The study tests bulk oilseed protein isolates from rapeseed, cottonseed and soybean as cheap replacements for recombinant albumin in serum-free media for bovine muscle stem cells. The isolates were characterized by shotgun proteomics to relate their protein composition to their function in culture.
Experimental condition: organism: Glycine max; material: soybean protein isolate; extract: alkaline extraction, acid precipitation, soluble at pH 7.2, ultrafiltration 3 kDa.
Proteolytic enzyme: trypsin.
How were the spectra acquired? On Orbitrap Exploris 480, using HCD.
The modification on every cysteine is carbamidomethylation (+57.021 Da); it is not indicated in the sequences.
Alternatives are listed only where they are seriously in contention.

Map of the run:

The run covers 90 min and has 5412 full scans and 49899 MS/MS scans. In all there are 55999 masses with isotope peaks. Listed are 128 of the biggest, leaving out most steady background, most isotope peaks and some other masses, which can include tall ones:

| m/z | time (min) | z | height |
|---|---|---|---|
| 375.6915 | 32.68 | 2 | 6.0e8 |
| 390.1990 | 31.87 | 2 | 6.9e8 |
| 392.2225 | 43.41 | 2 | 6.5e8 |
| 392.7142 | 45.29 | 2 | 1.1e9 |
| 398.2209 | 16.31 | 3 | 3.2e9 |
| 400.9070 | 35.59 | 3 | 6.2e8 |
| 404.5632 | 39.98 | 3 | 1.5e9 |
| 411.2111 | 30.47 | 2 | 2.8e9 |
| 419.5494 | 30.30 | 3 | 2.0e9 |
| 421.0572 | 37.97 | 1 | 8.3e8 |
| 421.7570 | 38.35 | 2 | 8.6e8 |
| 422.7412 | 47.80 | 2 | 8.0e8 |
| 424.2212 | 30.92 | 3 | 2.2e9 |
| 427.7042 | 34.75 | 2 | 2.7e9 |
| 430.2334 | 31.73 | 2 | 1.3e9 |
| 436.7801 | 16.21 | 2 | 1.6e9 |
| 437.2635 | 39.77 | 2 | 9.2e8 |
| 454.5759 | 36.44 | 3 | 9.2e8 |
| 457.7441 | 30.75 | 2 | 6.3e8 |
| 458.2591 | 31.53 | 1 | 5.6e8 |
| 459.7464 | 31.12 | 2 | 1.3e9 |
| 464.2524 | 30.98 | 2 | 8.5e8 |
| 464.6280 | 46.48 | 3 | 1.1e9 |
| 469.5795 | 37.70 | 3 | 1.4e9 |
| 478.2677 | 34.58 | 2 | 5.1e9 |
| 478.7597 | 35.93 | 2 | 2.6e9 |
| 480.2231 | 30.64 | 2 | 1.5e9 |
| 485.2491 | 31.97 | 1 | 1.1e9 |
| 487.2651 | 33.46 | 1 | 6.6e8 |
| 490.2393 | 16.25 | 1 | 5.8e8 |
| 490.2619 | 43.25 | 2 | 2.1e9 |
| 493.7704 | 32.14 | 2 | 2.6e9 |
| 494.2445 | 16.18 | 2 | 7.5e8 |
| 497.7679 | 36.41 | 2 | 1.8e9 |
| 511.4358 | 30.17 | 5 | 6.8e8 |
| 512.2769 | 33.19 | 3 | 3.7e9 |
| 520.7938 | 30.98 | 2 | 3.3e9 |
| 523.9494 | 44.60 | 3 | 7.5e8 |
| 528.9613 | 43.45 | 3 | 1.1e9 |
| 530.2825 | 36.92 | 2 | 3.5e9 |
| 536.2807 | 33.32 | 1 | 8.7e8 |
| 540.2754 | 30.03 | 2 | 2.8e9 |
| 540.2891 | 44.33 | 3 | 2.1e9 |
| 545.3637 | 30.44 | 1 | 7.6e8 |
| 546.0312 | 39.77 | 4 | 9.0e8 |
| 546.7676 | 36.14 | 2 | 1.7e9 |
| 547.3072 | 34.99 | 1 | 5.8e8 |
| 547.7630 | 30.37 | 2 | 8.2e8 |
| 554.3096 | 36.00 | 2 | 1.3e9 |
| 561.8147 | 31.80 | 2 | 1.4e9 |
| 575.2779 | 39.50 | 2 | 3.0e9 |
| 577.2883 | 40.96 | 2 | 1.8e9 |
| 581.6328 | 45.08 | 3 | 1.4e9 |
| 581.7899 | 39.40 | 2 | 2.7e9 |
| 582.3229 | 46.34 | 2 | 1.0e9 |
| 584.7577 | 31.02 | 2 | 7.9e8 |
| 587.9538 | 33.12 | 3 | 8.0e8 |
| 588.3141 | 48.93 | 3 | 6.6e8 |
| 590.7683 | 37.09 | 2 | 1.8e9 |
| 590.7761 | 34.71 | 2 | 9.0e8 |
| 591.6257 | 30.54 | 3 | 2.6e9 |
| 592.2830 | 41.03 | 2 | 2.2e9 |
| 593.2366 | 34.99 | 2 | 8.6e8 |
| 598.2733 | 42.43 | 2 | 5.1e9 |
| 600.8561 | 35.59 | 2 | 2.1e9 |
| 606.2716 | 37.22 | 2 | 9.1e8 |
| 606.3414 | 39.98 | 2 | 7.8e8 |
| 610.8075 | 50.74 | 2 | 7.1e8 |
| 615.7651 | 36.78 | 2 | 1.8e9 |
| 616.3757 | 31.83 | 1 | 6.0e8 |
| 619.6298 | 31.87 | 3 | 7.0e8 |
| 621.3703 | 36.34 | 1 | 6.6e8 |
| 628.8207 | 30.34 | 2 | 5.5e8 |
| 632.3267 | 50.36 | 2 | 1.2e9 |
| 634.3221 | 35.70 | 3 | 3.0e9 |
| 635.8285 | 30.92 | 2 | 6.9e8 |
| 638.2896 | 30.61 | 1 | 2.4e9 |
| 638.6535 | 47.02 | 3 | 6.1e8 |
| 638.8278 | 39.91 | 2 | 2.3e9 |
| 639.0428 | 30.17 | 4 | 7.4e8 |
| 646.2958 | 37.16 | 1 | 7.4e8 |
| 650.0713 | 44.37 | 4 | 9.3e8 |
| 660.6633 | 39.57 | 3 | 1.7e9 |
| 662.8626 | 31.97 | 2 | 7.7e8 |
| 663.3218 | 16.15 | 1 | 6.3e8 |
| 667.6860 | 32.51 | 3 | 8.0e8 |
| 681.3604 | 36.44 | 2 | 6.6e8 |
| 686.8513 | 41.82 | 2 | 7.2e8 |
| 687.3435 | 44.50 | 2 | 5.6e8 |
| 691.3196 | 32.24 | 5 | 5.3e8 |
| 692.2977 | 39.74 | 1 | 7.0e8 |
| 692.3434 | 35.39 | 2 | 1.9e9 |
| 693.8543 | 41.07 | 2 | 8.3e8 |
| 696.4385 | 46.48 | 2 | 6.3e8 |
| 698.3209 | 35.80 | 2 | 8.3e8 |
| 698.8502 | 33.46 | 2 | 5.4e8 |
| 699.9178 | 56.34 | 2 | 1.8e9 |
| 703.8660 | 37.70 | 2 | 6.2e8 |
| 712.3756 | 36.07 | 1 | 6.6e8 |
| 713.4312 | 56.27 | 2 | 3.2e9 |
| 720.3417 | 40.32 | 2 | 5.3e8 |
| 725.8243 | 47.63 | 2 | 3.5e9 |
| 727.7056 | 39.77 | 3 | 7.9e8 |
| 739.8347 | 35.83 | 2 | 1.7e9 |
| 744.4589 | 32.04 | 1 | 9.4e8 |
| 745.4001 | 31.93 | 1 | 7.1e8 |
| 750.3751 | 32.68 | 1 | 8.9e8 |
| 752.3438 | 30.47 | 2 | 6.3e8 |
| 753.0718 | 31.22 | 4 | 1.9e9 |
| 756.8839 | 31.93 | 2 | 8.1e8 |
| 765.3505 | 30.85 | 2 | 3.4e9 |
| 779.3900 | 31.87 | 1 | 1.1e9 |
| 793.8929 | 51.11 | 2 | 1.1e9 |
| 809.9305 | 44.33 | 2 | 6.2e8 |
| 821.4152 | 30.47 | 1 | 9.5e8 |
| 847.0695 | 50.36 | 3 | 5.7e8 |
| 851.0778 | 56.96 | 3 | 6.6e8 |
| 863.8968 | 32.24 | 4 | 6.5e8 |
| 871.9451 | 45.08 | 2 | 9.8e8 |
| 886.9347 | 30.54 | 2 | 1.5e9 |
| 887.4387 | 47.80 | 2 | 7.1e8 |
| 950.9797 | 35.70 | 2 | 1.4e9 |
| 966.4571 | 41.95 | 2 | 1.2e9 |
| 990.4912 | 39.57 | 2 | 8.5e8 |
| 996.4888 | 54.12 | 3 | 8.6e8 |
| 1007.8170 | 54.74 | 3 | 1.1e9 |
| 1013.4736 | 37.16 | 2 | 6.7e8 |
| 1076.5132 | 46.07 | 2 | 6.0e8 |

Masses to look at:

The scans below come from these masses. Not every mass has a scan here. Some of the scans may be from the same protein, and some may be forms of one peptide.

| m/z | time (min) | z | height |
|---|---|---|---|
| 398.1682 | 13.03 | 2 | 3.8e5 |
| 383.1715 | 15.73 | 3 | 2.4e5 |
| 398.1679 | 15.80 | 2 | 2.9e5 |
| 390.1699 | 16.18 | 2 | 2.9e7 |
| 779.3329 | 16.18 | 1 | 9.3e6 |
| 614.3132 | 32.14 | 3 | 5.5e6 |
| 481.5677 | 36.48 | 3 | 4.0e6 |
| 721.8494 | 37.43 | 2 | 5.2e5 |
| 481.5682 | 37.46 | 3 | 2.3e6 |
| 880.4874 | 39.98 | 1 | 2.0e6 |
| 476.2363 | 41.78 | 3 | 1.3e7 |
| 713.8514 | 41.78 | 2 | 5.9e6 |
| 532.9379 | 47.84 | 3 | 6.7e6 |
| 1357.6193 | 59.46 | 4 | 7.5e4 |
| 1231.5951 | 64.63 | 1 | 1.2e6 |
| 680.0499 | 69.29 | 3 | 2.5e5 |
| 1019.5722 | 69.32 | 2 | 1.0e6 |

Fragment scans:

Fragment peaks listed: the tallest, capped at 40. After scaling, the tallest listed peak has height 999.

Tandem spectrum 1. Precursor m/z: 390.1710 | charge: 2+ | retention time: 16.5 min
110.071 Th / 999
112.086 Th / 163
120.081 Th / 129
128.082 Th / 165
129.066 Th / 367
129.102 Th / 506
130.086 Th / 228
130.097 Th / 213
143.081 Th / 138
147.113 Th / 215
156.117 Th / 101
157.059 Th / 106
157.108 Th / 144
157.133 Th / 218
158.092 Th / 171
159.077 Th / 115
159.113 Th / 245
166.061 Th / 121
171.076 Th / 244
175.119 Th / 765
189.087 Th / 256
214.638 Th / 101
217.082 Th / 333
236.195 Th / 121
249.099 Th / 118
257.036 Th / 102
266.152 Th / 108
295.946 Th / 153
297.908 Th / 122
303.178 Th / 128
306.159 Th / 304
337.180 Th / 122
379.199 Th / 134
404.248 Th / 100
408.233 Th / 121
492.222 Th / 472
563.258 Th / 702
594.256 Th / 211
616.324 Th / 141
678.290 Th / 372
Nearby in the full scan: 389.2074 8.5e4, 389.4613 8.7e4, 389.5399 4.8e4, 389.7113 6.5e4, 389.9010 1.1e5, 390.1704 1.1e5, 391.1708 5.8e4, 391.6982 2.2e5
Candidate: TDAGEMR (high)
Peaks accounted for: R-17 immonium = 112.086, y1-18 = 157.108, y1-17 = 158.092, y1 = 175.119, a2 = 189.087, b2 = 217.082, y2 = 306.159, y4 = 492.222, y5 = 563.258, y6 = 678.290

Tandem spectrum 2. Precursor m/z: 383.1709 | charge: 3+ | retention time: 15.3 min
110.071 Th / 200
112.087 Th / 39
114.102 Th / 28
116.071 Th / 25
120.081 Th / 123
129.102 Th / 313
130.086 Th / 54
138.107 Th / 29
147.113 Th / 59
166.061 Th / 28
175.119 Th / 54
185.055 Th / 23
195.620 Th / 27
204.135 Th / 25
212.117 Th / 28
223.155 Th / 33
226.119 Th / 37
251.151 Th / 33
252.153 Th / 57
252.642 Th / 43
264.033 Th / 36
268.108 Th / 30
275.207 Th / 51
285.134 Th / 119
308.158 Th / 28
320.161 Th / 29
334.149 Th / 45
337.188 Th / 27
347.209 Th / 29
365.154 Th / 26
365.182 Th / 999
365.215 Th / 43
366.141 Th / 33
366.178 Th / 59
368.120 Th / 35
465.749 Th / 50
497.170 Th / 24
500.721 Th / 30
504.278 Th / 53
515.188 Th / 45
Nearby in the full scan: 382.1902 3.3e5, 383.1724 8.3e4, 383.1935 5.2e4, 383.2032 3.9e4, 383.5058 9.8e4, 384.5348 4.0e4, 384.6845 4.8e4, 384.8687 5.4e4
Candidate: FHDDEGGDKK (very high)
Peaks accounted for: H immonium = 110.071, F immonium = 120.081, y1-18 = 129.102, y1-17 = 130.086, y2(2+) = 138.107, y1 = 147.113, y3(2+) = 195.620, y5(2+) = 252.642, y2 = 275.207, b2 = 285.134, y6-18(2+) = 308.158, y9(3+) = 334.149, internal-HDD = 368.120, y9(2+) = 500.721, y5 = 504.278, b4 = 515.188

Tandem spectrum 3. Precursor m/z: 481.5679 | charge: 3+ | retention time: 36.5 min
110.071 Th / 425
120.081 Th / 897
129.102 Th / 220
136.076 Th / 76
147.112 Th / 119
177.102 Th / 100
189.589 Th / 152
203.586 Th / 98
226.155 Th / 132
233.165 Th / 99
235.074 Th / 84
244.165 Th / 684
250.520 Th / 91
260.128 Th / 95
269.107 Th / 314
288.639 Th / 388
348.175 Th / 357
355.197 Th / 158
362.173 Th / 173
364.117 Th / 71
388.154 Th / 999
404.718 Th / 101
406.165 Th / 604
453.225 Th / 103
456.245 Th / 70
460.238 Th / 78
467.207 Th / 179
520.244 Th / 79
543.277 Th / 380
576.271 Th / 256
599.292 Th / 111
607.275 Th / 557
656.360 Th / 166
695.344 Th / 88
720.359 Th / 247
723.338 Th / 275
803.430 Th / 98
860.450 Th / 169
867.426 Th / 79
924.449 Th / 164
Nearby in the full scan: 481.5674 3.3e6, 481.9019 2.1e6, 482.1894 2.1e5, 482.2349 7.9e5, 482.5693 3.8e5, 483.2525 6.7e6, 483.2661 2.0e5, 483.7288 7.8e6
Candidate: HMHIGFISM[Oxidation]EPK (very high)
Peaks accounted for: H immonium = 110.071, F immonium = 120.081, y1-18 = 129.102, y1 = 147.112, b3(2+) = 203.586, y2-18 = 226.155, internal-SM[Oxidation] = 235.074, y2 = 244.165, b4(2+) = 260.128, b2 = 269.107, b5(2+) = 288.639, y3-18 = 355.197, b6(2+) = 362.173, internal-SM[Oxidation]E = 364.117, b3-18 = 388.154, b3 = 406.165, b8-18(2+) = 453.225, y4-64 = 456.245, precursor-64(3+) = 460.238, y4 = 520.244, y5-64 = 543.277, b5 = 576.271, y5 = 607.275, y6-64 = 656.360, a6 = 695.344, y6 = 720.359, b6 = 723.338, y7-64 = 803.430, y8-64 = 860.450, y7 = 867.426, y8 = 924.449

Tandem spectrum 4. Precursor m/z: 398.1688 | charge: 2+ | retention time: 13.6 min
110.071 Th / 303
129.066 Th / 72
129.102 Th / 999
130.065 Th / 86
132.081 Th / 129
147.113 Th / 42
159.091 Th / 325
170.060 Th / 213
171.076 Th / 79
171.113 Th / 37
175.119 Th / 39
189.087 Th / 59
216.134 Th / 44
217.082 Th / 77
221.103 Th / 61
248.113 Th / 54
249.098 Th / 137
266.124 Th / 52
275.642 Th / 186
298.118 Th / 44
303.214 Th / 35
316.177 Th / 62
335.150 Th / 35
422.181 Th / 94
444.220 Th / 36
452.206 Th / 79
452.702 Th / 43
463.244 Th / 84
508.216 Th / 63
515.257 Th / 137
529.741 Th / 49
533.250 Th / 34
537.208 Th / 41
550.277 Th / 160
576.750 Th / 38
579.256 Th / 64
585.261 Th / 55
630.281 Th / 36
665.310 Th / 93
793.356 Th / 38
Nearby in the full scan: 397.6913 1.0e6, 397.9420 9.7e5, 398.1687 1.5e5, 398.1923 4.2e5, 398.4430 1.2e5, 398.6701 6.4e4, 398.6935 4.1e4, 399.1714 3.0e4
Against scan 1, this peptide measures about 16.00 Da heavier. Shared peaks include that scan's b2 and y1. Moved by the same mass: scan 1's y4 to 508.216, y5 to 579.256.
Candidate: TDAGEM[Oxidation]R (low)
Peaks accounted for: y1 = 175.119, a2 = 189.087, b2 = 217.082, y4-64 = 444.220, y4 = 508.216, y5-64 = 515.257, y5 = 579.256, y6-64 = 630.281

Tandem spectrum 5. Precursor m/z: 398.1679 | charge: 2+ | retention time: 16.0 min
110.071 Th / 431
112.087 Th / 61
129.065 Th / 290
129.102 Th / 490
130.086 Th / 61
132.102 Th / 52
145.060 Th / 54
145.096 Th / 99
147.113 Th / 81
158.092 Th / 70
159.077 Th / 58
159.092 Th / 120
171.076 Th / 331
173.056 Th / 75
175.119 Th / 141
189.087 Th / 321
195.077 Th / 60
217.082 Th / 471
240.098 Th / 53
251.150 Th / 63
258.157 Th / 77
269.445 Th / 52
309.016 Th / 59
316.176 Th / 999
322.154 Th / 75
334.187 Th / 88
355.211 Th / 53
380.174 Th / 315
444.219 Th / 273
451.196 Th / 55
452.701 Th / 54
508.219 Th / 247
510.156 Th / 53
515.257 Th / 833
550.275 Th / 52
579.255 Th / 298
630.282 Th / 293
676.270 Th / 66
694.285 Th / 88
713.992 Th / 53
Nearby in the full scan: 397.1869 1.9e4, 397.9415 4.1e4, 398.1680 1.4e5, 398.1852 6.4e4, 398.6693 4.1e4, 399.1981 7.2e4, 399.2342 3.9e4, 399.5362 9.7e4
Compared with scan 1, the neutral mass is about 15.99 Da heavier. The peaks in common include scan 1's b2 and y1. Moved by the same mass: that scan's y2 to 322.154, y4 to 508.219, y5 to 579.255, y6 to 694.285.
Candidate: TDAGEM[Oxidation]R (very high)
Peaks accounted for: R-17 immonium = 112.087, y1-17 = 158.092, y1 = 175.119, a2 = 189.087, b2 = 217.082, y2-64 = 258.157, y2 = 322.154, y4-64 = 444.219, y3 = 451.196, y4 = 508.219, y5-64 = 515.257, y5 = 579.255, y6-64 = 630.282, y6-18 = 676.270, y6 = 694.285

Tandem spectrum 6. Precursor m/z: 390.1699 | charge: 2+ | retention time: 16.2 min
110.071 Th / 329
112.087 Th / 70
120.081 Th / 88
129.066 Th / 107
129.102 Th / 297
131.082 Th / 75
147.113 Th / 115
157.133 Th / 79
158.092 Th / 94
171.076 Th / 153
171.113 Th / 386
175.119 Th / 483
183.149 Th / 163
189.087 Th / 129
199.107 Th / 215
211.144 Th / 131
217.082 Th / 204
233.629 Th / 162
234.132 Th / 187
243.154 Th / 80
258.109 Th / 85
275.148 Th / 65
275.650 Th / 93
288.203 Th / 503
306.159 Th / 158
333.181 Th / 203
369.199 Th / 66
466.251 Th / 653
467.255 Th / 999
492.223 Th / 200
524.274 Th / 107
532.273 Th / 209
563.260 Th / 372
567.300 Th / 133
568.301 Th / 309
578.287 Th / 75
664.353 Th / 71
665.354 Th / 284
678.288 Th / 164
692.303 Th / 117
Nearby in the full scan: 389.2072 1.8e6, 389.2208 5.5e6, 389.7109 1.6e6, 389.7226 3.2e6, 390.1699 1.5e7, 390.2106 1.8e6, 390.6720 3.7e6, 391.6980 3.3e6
The same precursor as scan 1 and at about the same time. The peaks in common include that scan's b2, y1, y2, y4, y5 and y6.
Candidate: TDAGEMR (very high)
Peaks accounted for: R-17 immonium = 112.087, y1-17 = 158.092, y1 = 175.119, a2 = 189.087, b2 = 217.082, internal-AGE = 258.109, y2 = 306.159, y4 = 492.223, y5 = 563.260, y6 = 678.288

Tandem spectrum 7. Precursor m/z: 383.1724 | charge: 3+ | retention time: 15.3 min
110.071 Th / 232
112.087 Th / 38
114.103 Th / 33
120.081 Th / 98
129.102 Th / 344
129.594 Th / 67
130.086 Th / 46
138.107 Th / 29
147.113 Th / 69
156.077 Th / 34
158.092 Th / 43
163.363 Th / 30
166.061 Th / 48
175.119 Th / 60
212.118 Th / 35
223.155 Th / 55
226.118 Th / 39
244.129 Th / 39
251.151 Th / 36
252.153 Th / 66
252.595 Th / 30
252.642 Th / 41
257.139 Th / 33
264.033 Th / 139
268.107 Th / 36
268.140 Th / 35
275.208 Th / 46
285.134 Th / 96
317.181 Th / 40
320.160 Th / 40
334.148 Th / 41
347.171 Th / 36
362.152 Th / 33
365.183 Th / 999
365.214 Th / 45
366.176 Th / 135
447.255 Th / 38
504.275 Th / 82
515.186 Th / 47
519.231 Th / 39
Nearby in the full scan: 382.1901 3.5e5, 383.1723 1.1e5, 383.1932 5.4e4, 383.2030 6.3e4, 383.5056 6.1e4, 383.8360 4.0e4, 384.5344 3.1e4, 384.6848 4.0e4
The same precursor as scan 2 and at about the same time. The peaks in common include that scan's b2, b4, y1, y2, y2(2+), y5, y5(2+) and y9(3+).
Candidate: FHDDEGGDKK (very high)
Peaks accounted for: H immonium = 110.071, F immonium = 120.081, y1-18 = 129.102, y2-17(2+) = 129.594, y1-17 = 130.086, y2(2+) = 138.107, y1 = 147.113, y5-17(2+) = 244.129, y5(2+) = 252.642, a2 = 257.139, y2 = 275.208, b2 = 285.134, y9(3+) = 334.148, y4 = 447.255, y5 = 504.275, b4 = 515.186

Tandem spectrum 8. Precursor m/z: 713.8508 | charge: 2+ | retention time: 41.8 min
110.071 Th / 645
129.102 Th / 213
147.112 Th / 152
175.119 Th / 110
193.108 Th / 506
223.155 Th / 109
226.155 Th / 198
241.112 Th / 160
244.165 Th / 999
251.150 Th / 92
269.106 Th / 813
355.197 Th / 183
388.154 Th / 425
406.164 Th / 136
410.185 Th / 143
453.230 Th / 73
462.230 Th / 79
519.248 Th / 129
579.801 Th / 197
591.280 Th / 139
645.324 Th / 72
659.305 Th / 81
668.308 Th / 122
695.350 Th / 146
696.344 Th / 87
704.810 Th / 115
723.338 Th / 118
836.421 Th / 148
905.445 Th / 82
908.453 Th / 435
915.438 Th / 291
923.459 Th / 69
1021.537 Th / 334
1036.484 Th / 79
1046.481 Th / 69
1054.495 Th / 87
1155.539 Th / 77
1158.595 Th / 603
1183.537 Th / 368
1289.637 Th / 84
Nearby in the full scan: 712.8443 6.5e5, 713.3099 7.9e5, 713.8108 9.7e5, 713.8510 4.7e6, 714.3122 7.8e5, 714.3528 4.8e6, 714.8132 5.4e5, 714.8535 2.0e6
Relative to scan 3, the neutral mass is about 15.99 Da lighter. Recurring here: scan 3's b2, b3, b6, y1 and y2. Shifted by that mass: scan 3's y5 to 591.280, y8 to 908.453.
Candidate: HMHIGFISMEPK (very high)
Peaks accounted for: H immonium = 110.071, y1-18 = 129.102, y1 = 147.112, internal-HI-28 = 223.155, y2-18 = 226.155, a2 = 241.112, y2 = 244.165, internal-HI = 251.150, b2 = 269.106, y3-18 = 355.197, b3-18 = 388.154, b3 = 406.164, b8-18(2+) = 453.230, b8(2+) = 462.230, b4 = 519.248, y10(2+) = 579.801, y5 = 591.280, y11(2+) = 645.324, b6 = 723.338, b7 = 836.421, b8-18 = 905.445, y8 = 908.453, b8 = 923.459, y9 = 1021.537, b9-18 = 1036.484, b9 = 1054.495, a10 = 1155.539, y10 = 1158.595, b10 = 1183.537, y11 = 1289.637

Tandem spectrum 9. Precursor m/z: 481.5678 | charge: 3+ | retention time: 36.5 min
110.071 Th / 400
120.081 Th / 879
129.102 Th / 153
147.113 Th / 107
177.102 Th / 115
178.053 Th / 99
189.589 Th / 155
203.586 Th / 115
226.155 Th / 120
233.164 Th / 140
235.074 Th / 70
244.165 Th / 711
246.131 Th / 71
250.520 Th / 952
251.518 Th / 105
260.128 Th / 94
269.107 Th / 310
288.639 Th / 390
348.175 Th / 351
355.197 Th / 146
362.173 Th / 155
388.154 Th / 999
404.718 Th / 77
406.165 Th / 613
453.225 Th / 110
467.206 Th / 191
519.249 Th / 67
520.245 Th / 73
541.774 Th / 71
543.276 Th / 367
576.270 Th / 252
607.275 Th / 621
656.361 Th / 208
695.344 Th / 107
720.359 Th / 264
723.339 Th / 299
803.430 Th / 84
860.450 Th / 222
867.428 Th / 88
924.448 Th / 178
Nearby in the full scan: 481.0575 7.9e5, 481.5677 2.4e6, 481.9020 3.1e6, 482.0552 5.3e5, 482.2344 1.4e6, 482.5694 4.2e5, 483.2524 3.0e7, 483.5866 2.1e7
The same precursor as scan 3 and at about the same time. The peaks in common include that scan's b6(2+), y1, y2, y4, y5, y6, y7 and y8.
Candidate: HMHIGFISM[Oxidation]EPK (very high)
Peaks accounted for: H immonium = 110.071, F immonium = 120.081, y1-18 = 129.102, y1 = 147.113, b3(2+) = 203.586, y2-18 = 226.155, internal-SM[Oxidation] = 235.074, y2 = 244.165, b4(2+) = 260.128, b2 = 269.107, b5(2+) = 288.639, y3-18 = 355.197, b6(2+) = 362.173, b3-18 = 388.154, b3 = 406.165, b8-18(2+) = 453.225, b4 = 519.249, y4 = 520.245, y5-64 = 543.276, b5 = 576.270, y5 = 607.275, y6-64 = 656.361, a6 = 695.344, y6 = 720.359, b6 = 723.339, y7-64 = 803.430, y8-64 = 860.450, y7 = 867.428, y8 = 924.448

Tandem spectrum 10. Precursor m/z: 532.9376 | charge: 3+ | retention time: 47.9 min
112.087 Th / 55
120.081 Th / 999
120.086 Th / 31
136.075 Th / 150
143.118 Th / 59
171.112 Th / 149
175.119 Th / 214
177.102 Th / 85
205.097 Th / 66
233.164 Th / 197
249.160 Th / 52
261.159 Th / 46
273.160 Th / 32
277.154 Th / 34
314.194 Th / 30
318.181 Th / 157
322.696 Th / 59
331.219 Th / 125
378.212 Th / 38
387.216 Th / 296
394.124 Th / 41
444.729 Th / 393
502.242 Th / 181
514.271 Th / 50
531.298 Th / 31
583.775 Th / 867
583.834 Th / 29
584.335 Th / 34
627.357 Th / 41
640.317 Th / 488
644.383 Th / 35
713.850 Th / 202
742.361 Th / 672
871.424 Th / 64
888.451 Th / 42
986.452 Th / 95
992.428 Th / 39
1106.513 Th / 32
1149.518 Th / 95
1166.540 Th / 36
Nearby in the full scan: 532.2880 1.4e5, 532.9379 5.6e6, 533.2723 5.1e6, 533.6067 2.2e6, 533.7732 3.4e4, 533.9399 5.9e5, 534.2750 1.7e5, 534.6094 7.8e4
Candidate: LGFIYDDELAERR (very high)
Peaks accounted for: R-17 immonium = 112.087, F immonium = 120.081, Y immonium = 136.075, a2 = 143.118, b2 = 171.112, y1 = 175.119, internal-GF-28 = 177.102, internal-GF = 205.097, internal-FI-28 = 233.164, internal-IY-28 = 249.160, internal-FI = 261.159, internal-IY = 277.154, y2-17 = 314.194, b3 = 318.181, y5(2+) = 322.696, y2 = 331.219, y6-18(2+) = 378.212, y6(2+) = 387.216, internal-YDD = 394.124, y7(2+) = 444.729, y8(2+) = 502.242, y4-17 = 514.271, y4 = 531.298, y9(2+) = 583.775, y5-17 = 627.357, y10(2+) = 640.317, y5 = 644.383, y11(2+) = 713.850, y12(2+) = 742.361, y7-17 = 871.424, y7 = 888.451, y8-17 = 986.452, y9-17 = 1149.518, y9 = 1166.540

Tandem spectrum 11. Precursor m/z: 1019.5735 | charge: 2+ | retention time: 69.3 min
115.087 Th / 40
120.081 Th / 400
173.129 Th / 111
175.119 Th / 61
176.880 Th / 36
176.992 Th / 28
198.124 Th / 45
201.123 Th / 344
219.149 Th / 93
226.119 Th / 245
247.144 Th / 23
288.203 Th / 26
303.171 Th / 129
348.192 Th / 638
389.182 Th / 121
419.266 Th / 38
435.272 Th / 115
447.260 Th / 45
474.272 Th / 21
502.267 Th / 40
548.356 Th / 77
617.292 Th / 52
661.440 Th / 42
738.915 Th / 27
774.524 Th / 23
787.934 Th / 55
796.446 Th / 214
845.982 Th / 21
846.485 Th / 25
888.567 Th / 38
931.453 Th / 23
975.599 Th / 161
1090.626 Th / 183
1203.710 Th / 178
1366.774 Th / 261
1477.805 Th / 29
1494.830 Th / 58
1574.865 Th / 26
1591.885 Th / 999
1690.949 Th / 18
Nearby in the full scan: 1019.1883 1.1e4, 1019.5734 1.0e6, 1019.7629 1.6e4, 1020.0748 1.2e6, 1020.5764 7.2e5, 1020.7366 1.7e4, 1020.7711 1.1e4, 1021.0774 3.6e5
Candidate: SLFVPQYLDSNLIIFIR (very high)
Peaks accounted for: F immonium = 120.081, a2 = 173.129, y1 = 175.119, internal-PQ-28 = 198.124, b2 = 201.123, internal-FV-28 = 219.149, internal-PQ = 226.119, internal-FV = 247.144, y2 = 288.203, b3 = 348.192, internal-PQY = 389.182, a4 = 419.266, y3 = 435.272, b4 = 447.260, internal-PQYL = 502.267, y4 = 548.356, internal-PQYLD = 617.292, y5 = 661.440, y12-18(2+) = 738.915, y6 = 774.524, y13-17(2+) = 787.934, y13(2+) = 796.446, y14(2+) = 845.982, y14(2+)+i = 846.485, y7 = 888.567, y8 = 975.599, y9 = 1090.626, y10 = 1203.710, y11 = 1366.774, y12-17 = 1477.805, y12 = 1494.830, y13-17 = 1574.865, y13 = 1591.885, y14 = 1690.949

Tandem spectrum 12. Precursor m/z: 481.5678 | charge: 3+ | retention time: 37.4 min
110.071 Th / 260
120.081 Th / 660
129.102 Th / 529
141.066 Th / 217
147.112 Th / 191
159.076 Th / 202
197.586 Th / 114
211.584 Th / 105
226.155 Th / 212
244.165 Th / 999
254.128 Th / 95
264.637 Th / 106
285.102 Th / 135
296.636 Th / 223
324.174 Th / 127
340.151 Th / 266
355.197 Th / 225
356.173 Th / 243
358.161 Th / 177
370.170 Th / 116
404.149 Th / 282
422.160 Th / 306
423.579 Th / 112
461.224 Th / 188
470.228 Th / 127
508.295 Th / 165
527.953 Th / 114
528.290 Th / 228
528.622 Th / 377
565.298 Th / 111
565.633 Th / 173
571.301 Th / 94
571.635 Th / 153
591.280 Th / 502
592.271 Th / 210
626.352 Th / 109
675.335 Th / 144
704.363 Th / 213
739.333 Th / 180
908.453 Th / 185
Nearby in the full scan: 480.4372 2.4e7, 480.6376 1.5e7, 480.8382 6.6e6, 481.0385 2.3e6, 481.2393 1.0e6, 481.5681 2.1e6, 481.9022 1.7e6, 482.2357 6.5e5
Relative to scan 8, the neutral mass is about 15.99 Da heavier. Shared peaks include that scan's y1, y2, y5 and y8. Shifted by that mass, divided by the ion's charge: scan 8's b2 to 285.102, b3 to 422.160, b6 to 739.333, b8(2+) to 470.228.
Candidate: HM[Oxidation]HIGFISMEPK (very high)
Peaks accounted for: H immonium = 110.071, F immonium = 120.081, y1-18 = 129.102, y1 = 147.112, b3(2+) = 211.584, y2-18 = 226.155, y2 = 244.165, b2 = 285.102, b5(2+) = 296.636, y3-18 = 355.197, b3-64 = 358.161, b6(2+) = 370.170, b3-18 = 404.149, b3 = 422.160, b8-18(2+) = 461.224, b8(2+) = 470.228, y5 = 591.280, b5 = 592.271, b6-64 = 675.335, y6 = 704.363, b6 = 739.333, y8 = 908.453

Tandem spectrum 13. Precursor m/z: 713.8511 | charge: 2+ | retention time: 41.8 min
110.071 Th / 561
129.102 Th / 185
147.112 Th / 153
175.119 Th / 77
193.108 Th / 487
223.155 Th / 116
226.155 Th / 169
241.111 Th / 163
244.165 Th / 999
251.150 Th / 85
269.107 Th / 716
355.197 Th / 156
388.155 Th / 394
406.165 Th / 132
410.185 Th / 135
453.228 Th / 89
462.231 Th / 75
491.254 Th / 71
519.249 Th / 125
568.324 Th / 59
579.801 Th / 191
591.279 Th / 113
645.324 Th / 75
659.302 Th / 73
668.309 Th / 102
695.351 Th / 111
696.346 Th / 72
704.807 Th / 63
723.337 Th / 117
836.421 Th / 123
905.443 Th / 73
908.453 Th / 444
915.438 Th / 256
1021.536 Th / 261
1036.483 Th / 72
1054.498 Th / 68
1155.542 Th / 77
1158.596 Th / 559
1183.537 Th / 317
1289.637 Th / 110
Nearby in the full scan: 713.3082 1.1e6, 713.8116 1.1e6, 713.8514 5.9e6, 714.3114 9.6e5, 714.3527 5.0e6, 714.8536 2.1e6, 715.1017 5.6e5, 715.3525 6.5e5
Same precursor as scan 8 and at about the same time. The peaks in common include scan 8's y2, y5, y8, y9, y10, y10(2+), y11 and y11(2+).
Candidate: HMHIGFISMEPK (very high)
Peaks accounted for: H immonium = 110.071, y1-18 = 129.102, y1 = 147.112, internal-HI-28 = 223.155, y2-18 = 226.155, a2 = 241.111, y2 = 244.165, internal-HI = 251.150, b2 = 269.107, y3-18 = 355.197, b3-18 = 388.155, b3 = 406.165, b8-18(2+) = 453.228, b8(2+) = 462.231, a4 = 491.254, b4 = 519.249, y10(2+) = 579.801, y5 = 591.279, y11(2+) = 645.324, b6 = 723.337, b7 = 836.421, b8-18 = 905.443, y8 = 908.453, y9 = 1021.536, b9-18 = 1036.483, b9 = 1054.498, a10 = 1155.542, y10 = 1158.596, b10 = 1183.537, y11 = 1289.637

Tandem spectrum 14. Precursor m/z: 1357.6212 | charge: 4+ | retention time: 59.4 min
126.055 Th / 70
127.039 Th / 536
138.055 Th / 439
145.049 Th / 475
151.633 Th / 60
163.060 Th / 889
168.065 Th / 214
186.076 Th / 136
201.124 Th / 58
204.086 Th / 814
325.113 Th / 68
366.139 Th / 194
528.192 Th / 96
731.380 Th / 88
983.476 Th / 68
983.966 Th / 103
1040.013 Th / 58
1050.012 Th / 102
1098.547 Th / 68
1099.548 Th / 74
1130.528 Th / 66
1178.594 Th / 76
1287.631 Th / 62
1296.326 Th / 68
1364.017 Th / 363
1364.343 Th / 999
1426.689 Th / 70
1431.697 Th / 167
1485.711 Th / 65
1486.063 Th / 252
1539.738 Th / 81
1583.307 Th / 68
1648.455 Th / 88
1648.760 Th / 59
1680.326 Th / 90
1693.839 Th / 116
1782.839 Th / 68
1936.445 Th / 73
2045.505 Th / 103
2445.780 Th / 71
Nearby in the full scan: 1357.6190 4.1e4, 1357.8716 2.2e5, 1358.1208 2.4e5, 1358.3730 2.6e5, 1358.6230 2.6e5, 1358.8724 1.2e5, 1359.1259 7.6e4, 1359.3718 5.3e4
Candidate: none found

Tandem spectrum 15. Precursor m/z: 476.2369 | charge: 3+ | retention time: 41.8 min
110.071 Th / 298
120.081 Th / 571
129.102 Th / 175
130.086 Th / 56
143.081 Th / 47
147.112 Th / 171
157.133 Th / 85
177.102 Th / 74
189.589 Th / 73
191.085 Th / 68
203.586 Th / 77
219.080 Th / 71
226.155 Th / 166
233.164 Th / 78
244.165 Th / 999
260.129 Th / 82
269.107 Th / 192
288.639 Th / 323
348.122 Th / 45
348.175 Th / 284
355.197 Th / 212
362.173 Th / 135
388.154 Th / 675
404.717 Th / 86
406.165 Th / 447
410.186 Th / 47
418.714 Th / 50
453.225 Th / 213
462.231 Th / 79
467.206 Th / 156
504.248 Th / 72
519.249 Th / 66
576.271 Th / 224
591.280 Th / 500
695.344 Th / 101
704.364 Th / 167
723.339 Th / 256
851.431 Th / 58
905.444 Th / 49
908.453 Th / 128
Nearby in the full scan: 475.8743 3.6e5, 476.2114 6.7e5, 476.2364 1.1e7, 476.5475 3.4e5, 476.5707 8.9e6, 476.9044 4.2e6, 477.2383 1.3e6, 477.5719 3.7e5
The same neutral mass as scan 13, at another charge and at about the same time. The peaks in common include that scan's b3, b4, b6, b8(2+), y1, y2, y5 and y8.
Candidate: HMHIGFISMEPK (very high)
Peaks accounted for: H immonium = 110.071, F immonium = 120.081, y1-18 = 129.102, y1-17 = 130.086, y1 = 147.112, internal-SM-28 = 191.085, b3(2+) = 203.586, internal-SM = 219.080, y2-18 = 226.155, y2 = 244.165, b4(2+) = 260.129, b2 = 269.107, b5(2+) = 288.639, internal-SME = 348.122, y3-18 = 355.197, b6(2+) = 362.173, b3-18 = 388.154, b3 = 406.165, b7(2+) = 418.714, b8-18(2+) = 453.225, b8(2+) = 462.231, y4 = 504.248, b4 = 519.249, b5 = 576.271, y5 = 591.280, a6 = 695.344, y6 = 704.364, b6 = 723.339, y7 = 851.431, b8-18 = 905.444, y8 = 908.453

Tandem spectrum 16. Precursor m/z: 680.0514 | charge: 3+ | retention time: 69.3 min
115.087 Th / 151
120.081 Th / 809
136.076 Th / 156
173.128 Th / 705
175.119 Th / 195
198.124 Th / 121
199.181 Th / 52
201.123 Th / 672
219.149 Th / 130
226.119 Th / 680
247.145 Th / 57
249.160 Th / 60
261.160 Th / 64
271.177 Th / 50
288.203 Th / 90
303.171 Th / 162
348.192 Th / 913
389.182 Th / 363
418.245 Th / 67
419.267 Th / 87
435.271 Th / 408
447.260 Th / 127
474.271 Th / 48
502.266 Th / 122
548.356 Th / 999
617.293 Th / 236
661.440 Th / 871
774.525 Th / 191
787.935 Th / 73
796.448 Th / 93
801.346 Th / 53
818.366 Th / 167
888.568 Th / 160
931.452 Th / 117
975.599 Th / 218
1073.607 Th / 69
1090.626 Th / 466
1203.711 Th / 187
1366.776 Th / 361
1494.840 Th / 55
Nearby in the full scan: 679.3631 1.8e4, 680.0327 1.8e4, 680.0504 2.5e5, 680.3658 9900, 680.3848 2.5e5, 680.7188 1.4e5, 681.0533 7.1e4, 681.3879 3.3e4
The same neutral mass as scan 11, at another charge and at about the same time. Recurring here: scan 11's y6, y7, y8, y9, y10, y11, y12 and y13(2+).
Candidate: SLFVPQYLDSNLIIFIR (very high)
Peaks accounted for: F immonium = 120.081, Y immonium = 136.076, a2 = 173.128, y1 = 175.119, internal-PQ-28 = 198.124, b2 = 201.123, internal-FV-28 = 219.149, internal-PQ = 226.119, internal-FV = 247.145, internal-LF = 261.160, y2-17 = 271.177, y2 = 288.203, b3 = 348.192, internal-PQY = 389.182, y3-17 = 418.245, a4 = 419.267, y3 = 435.271, b4 = 447.260, internal-PQYL = 502.266, y4 = 548.356, internal-PQYLD = 617.293, y5 = 661.440, y6 = 774.525, y13-17(2+) = 787.935, y13(2+) = 796.448, y7 = 888.568, y8 = 975.599, y9-17 = 1073.607, y9 = 1090.626, y10 = 1203.711, y11 = 1366.776, y12 = 1494.840

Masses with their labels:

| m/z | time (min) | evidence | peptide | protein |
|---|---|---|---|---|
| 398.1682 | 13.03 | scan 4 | TDAGEM[Oxidation]R (uncertain) | Allergen Gly m Bd 28K (Q9AVK8), if the peptide is right |
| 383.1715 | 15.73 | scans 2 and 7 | FHDDEGGDKK | Allergen Gly m Bd 28K (Q9AVK8) |
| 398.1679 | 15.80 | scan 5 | TDAGEM[Oxidation]R | Allergen Gly m Bd 28K (Q9AVK8) |
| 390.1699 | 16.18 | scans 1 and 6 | TDAGEMR | Allergen Gly m Bd 28K (Q9AVK8) |
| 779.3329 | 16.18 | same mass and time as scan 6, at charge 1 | TDAGEMR | Allergen Gly m Bd 28K (Q9AVK8) |
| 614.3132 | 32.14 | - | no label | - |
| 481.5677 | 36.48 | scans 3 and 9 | HMHIGFISM[Oxidation]EPK | Allergen Gly m Bd 28K (Q9AVK8) |
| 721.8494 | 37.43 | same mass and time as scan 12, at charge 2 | HM[Oxidation]HIGFISMEPK | Allergen Gly m Bd 28K (Q9AVK8) |
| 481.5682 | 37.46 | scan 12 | HM[Oxidation]HIGFISMEPK | Allergen Gly m Bd 28K (Q9AVK8) |
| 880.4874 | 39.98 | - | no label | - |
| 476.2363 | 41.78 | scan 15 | HMHIGFISMEPK | Allergen Gly m Bd 28K (Q9AVK8) |
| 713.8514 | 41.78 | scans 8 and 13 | HMHIGFISMEPK | Allergen Gly m Bd 28K (Q9AVK8) |
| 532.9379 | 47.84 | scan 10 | LGFIYDDELAERR | Allergen Gly m Bd 28K (Q9AVK8) |
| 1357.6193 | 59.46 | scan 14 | no label | - |
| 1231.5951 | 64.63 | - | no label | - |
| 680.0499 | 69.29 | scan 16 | SLFVPQYLDSNLIIFIR | Allergen Gly m Bd 28K (Q9AVK8) |
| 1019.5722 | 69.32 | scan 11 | SLFVPQYLDSNLIIFIR | Allergen Gly m Bd 28K (Q9AVK8) |

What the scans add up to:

- Scans 1, 2, 3, 5, 6, 7, 8, 9, 10, 11, 12, 13, 15 and 16: 5 peptides of Allergen Gly m Bd 28K (Q9AVK8). These scans cover residues 25-34, 51-57, 70-98 and 104-116 of its 476 residues. Scan 4 may belong here too.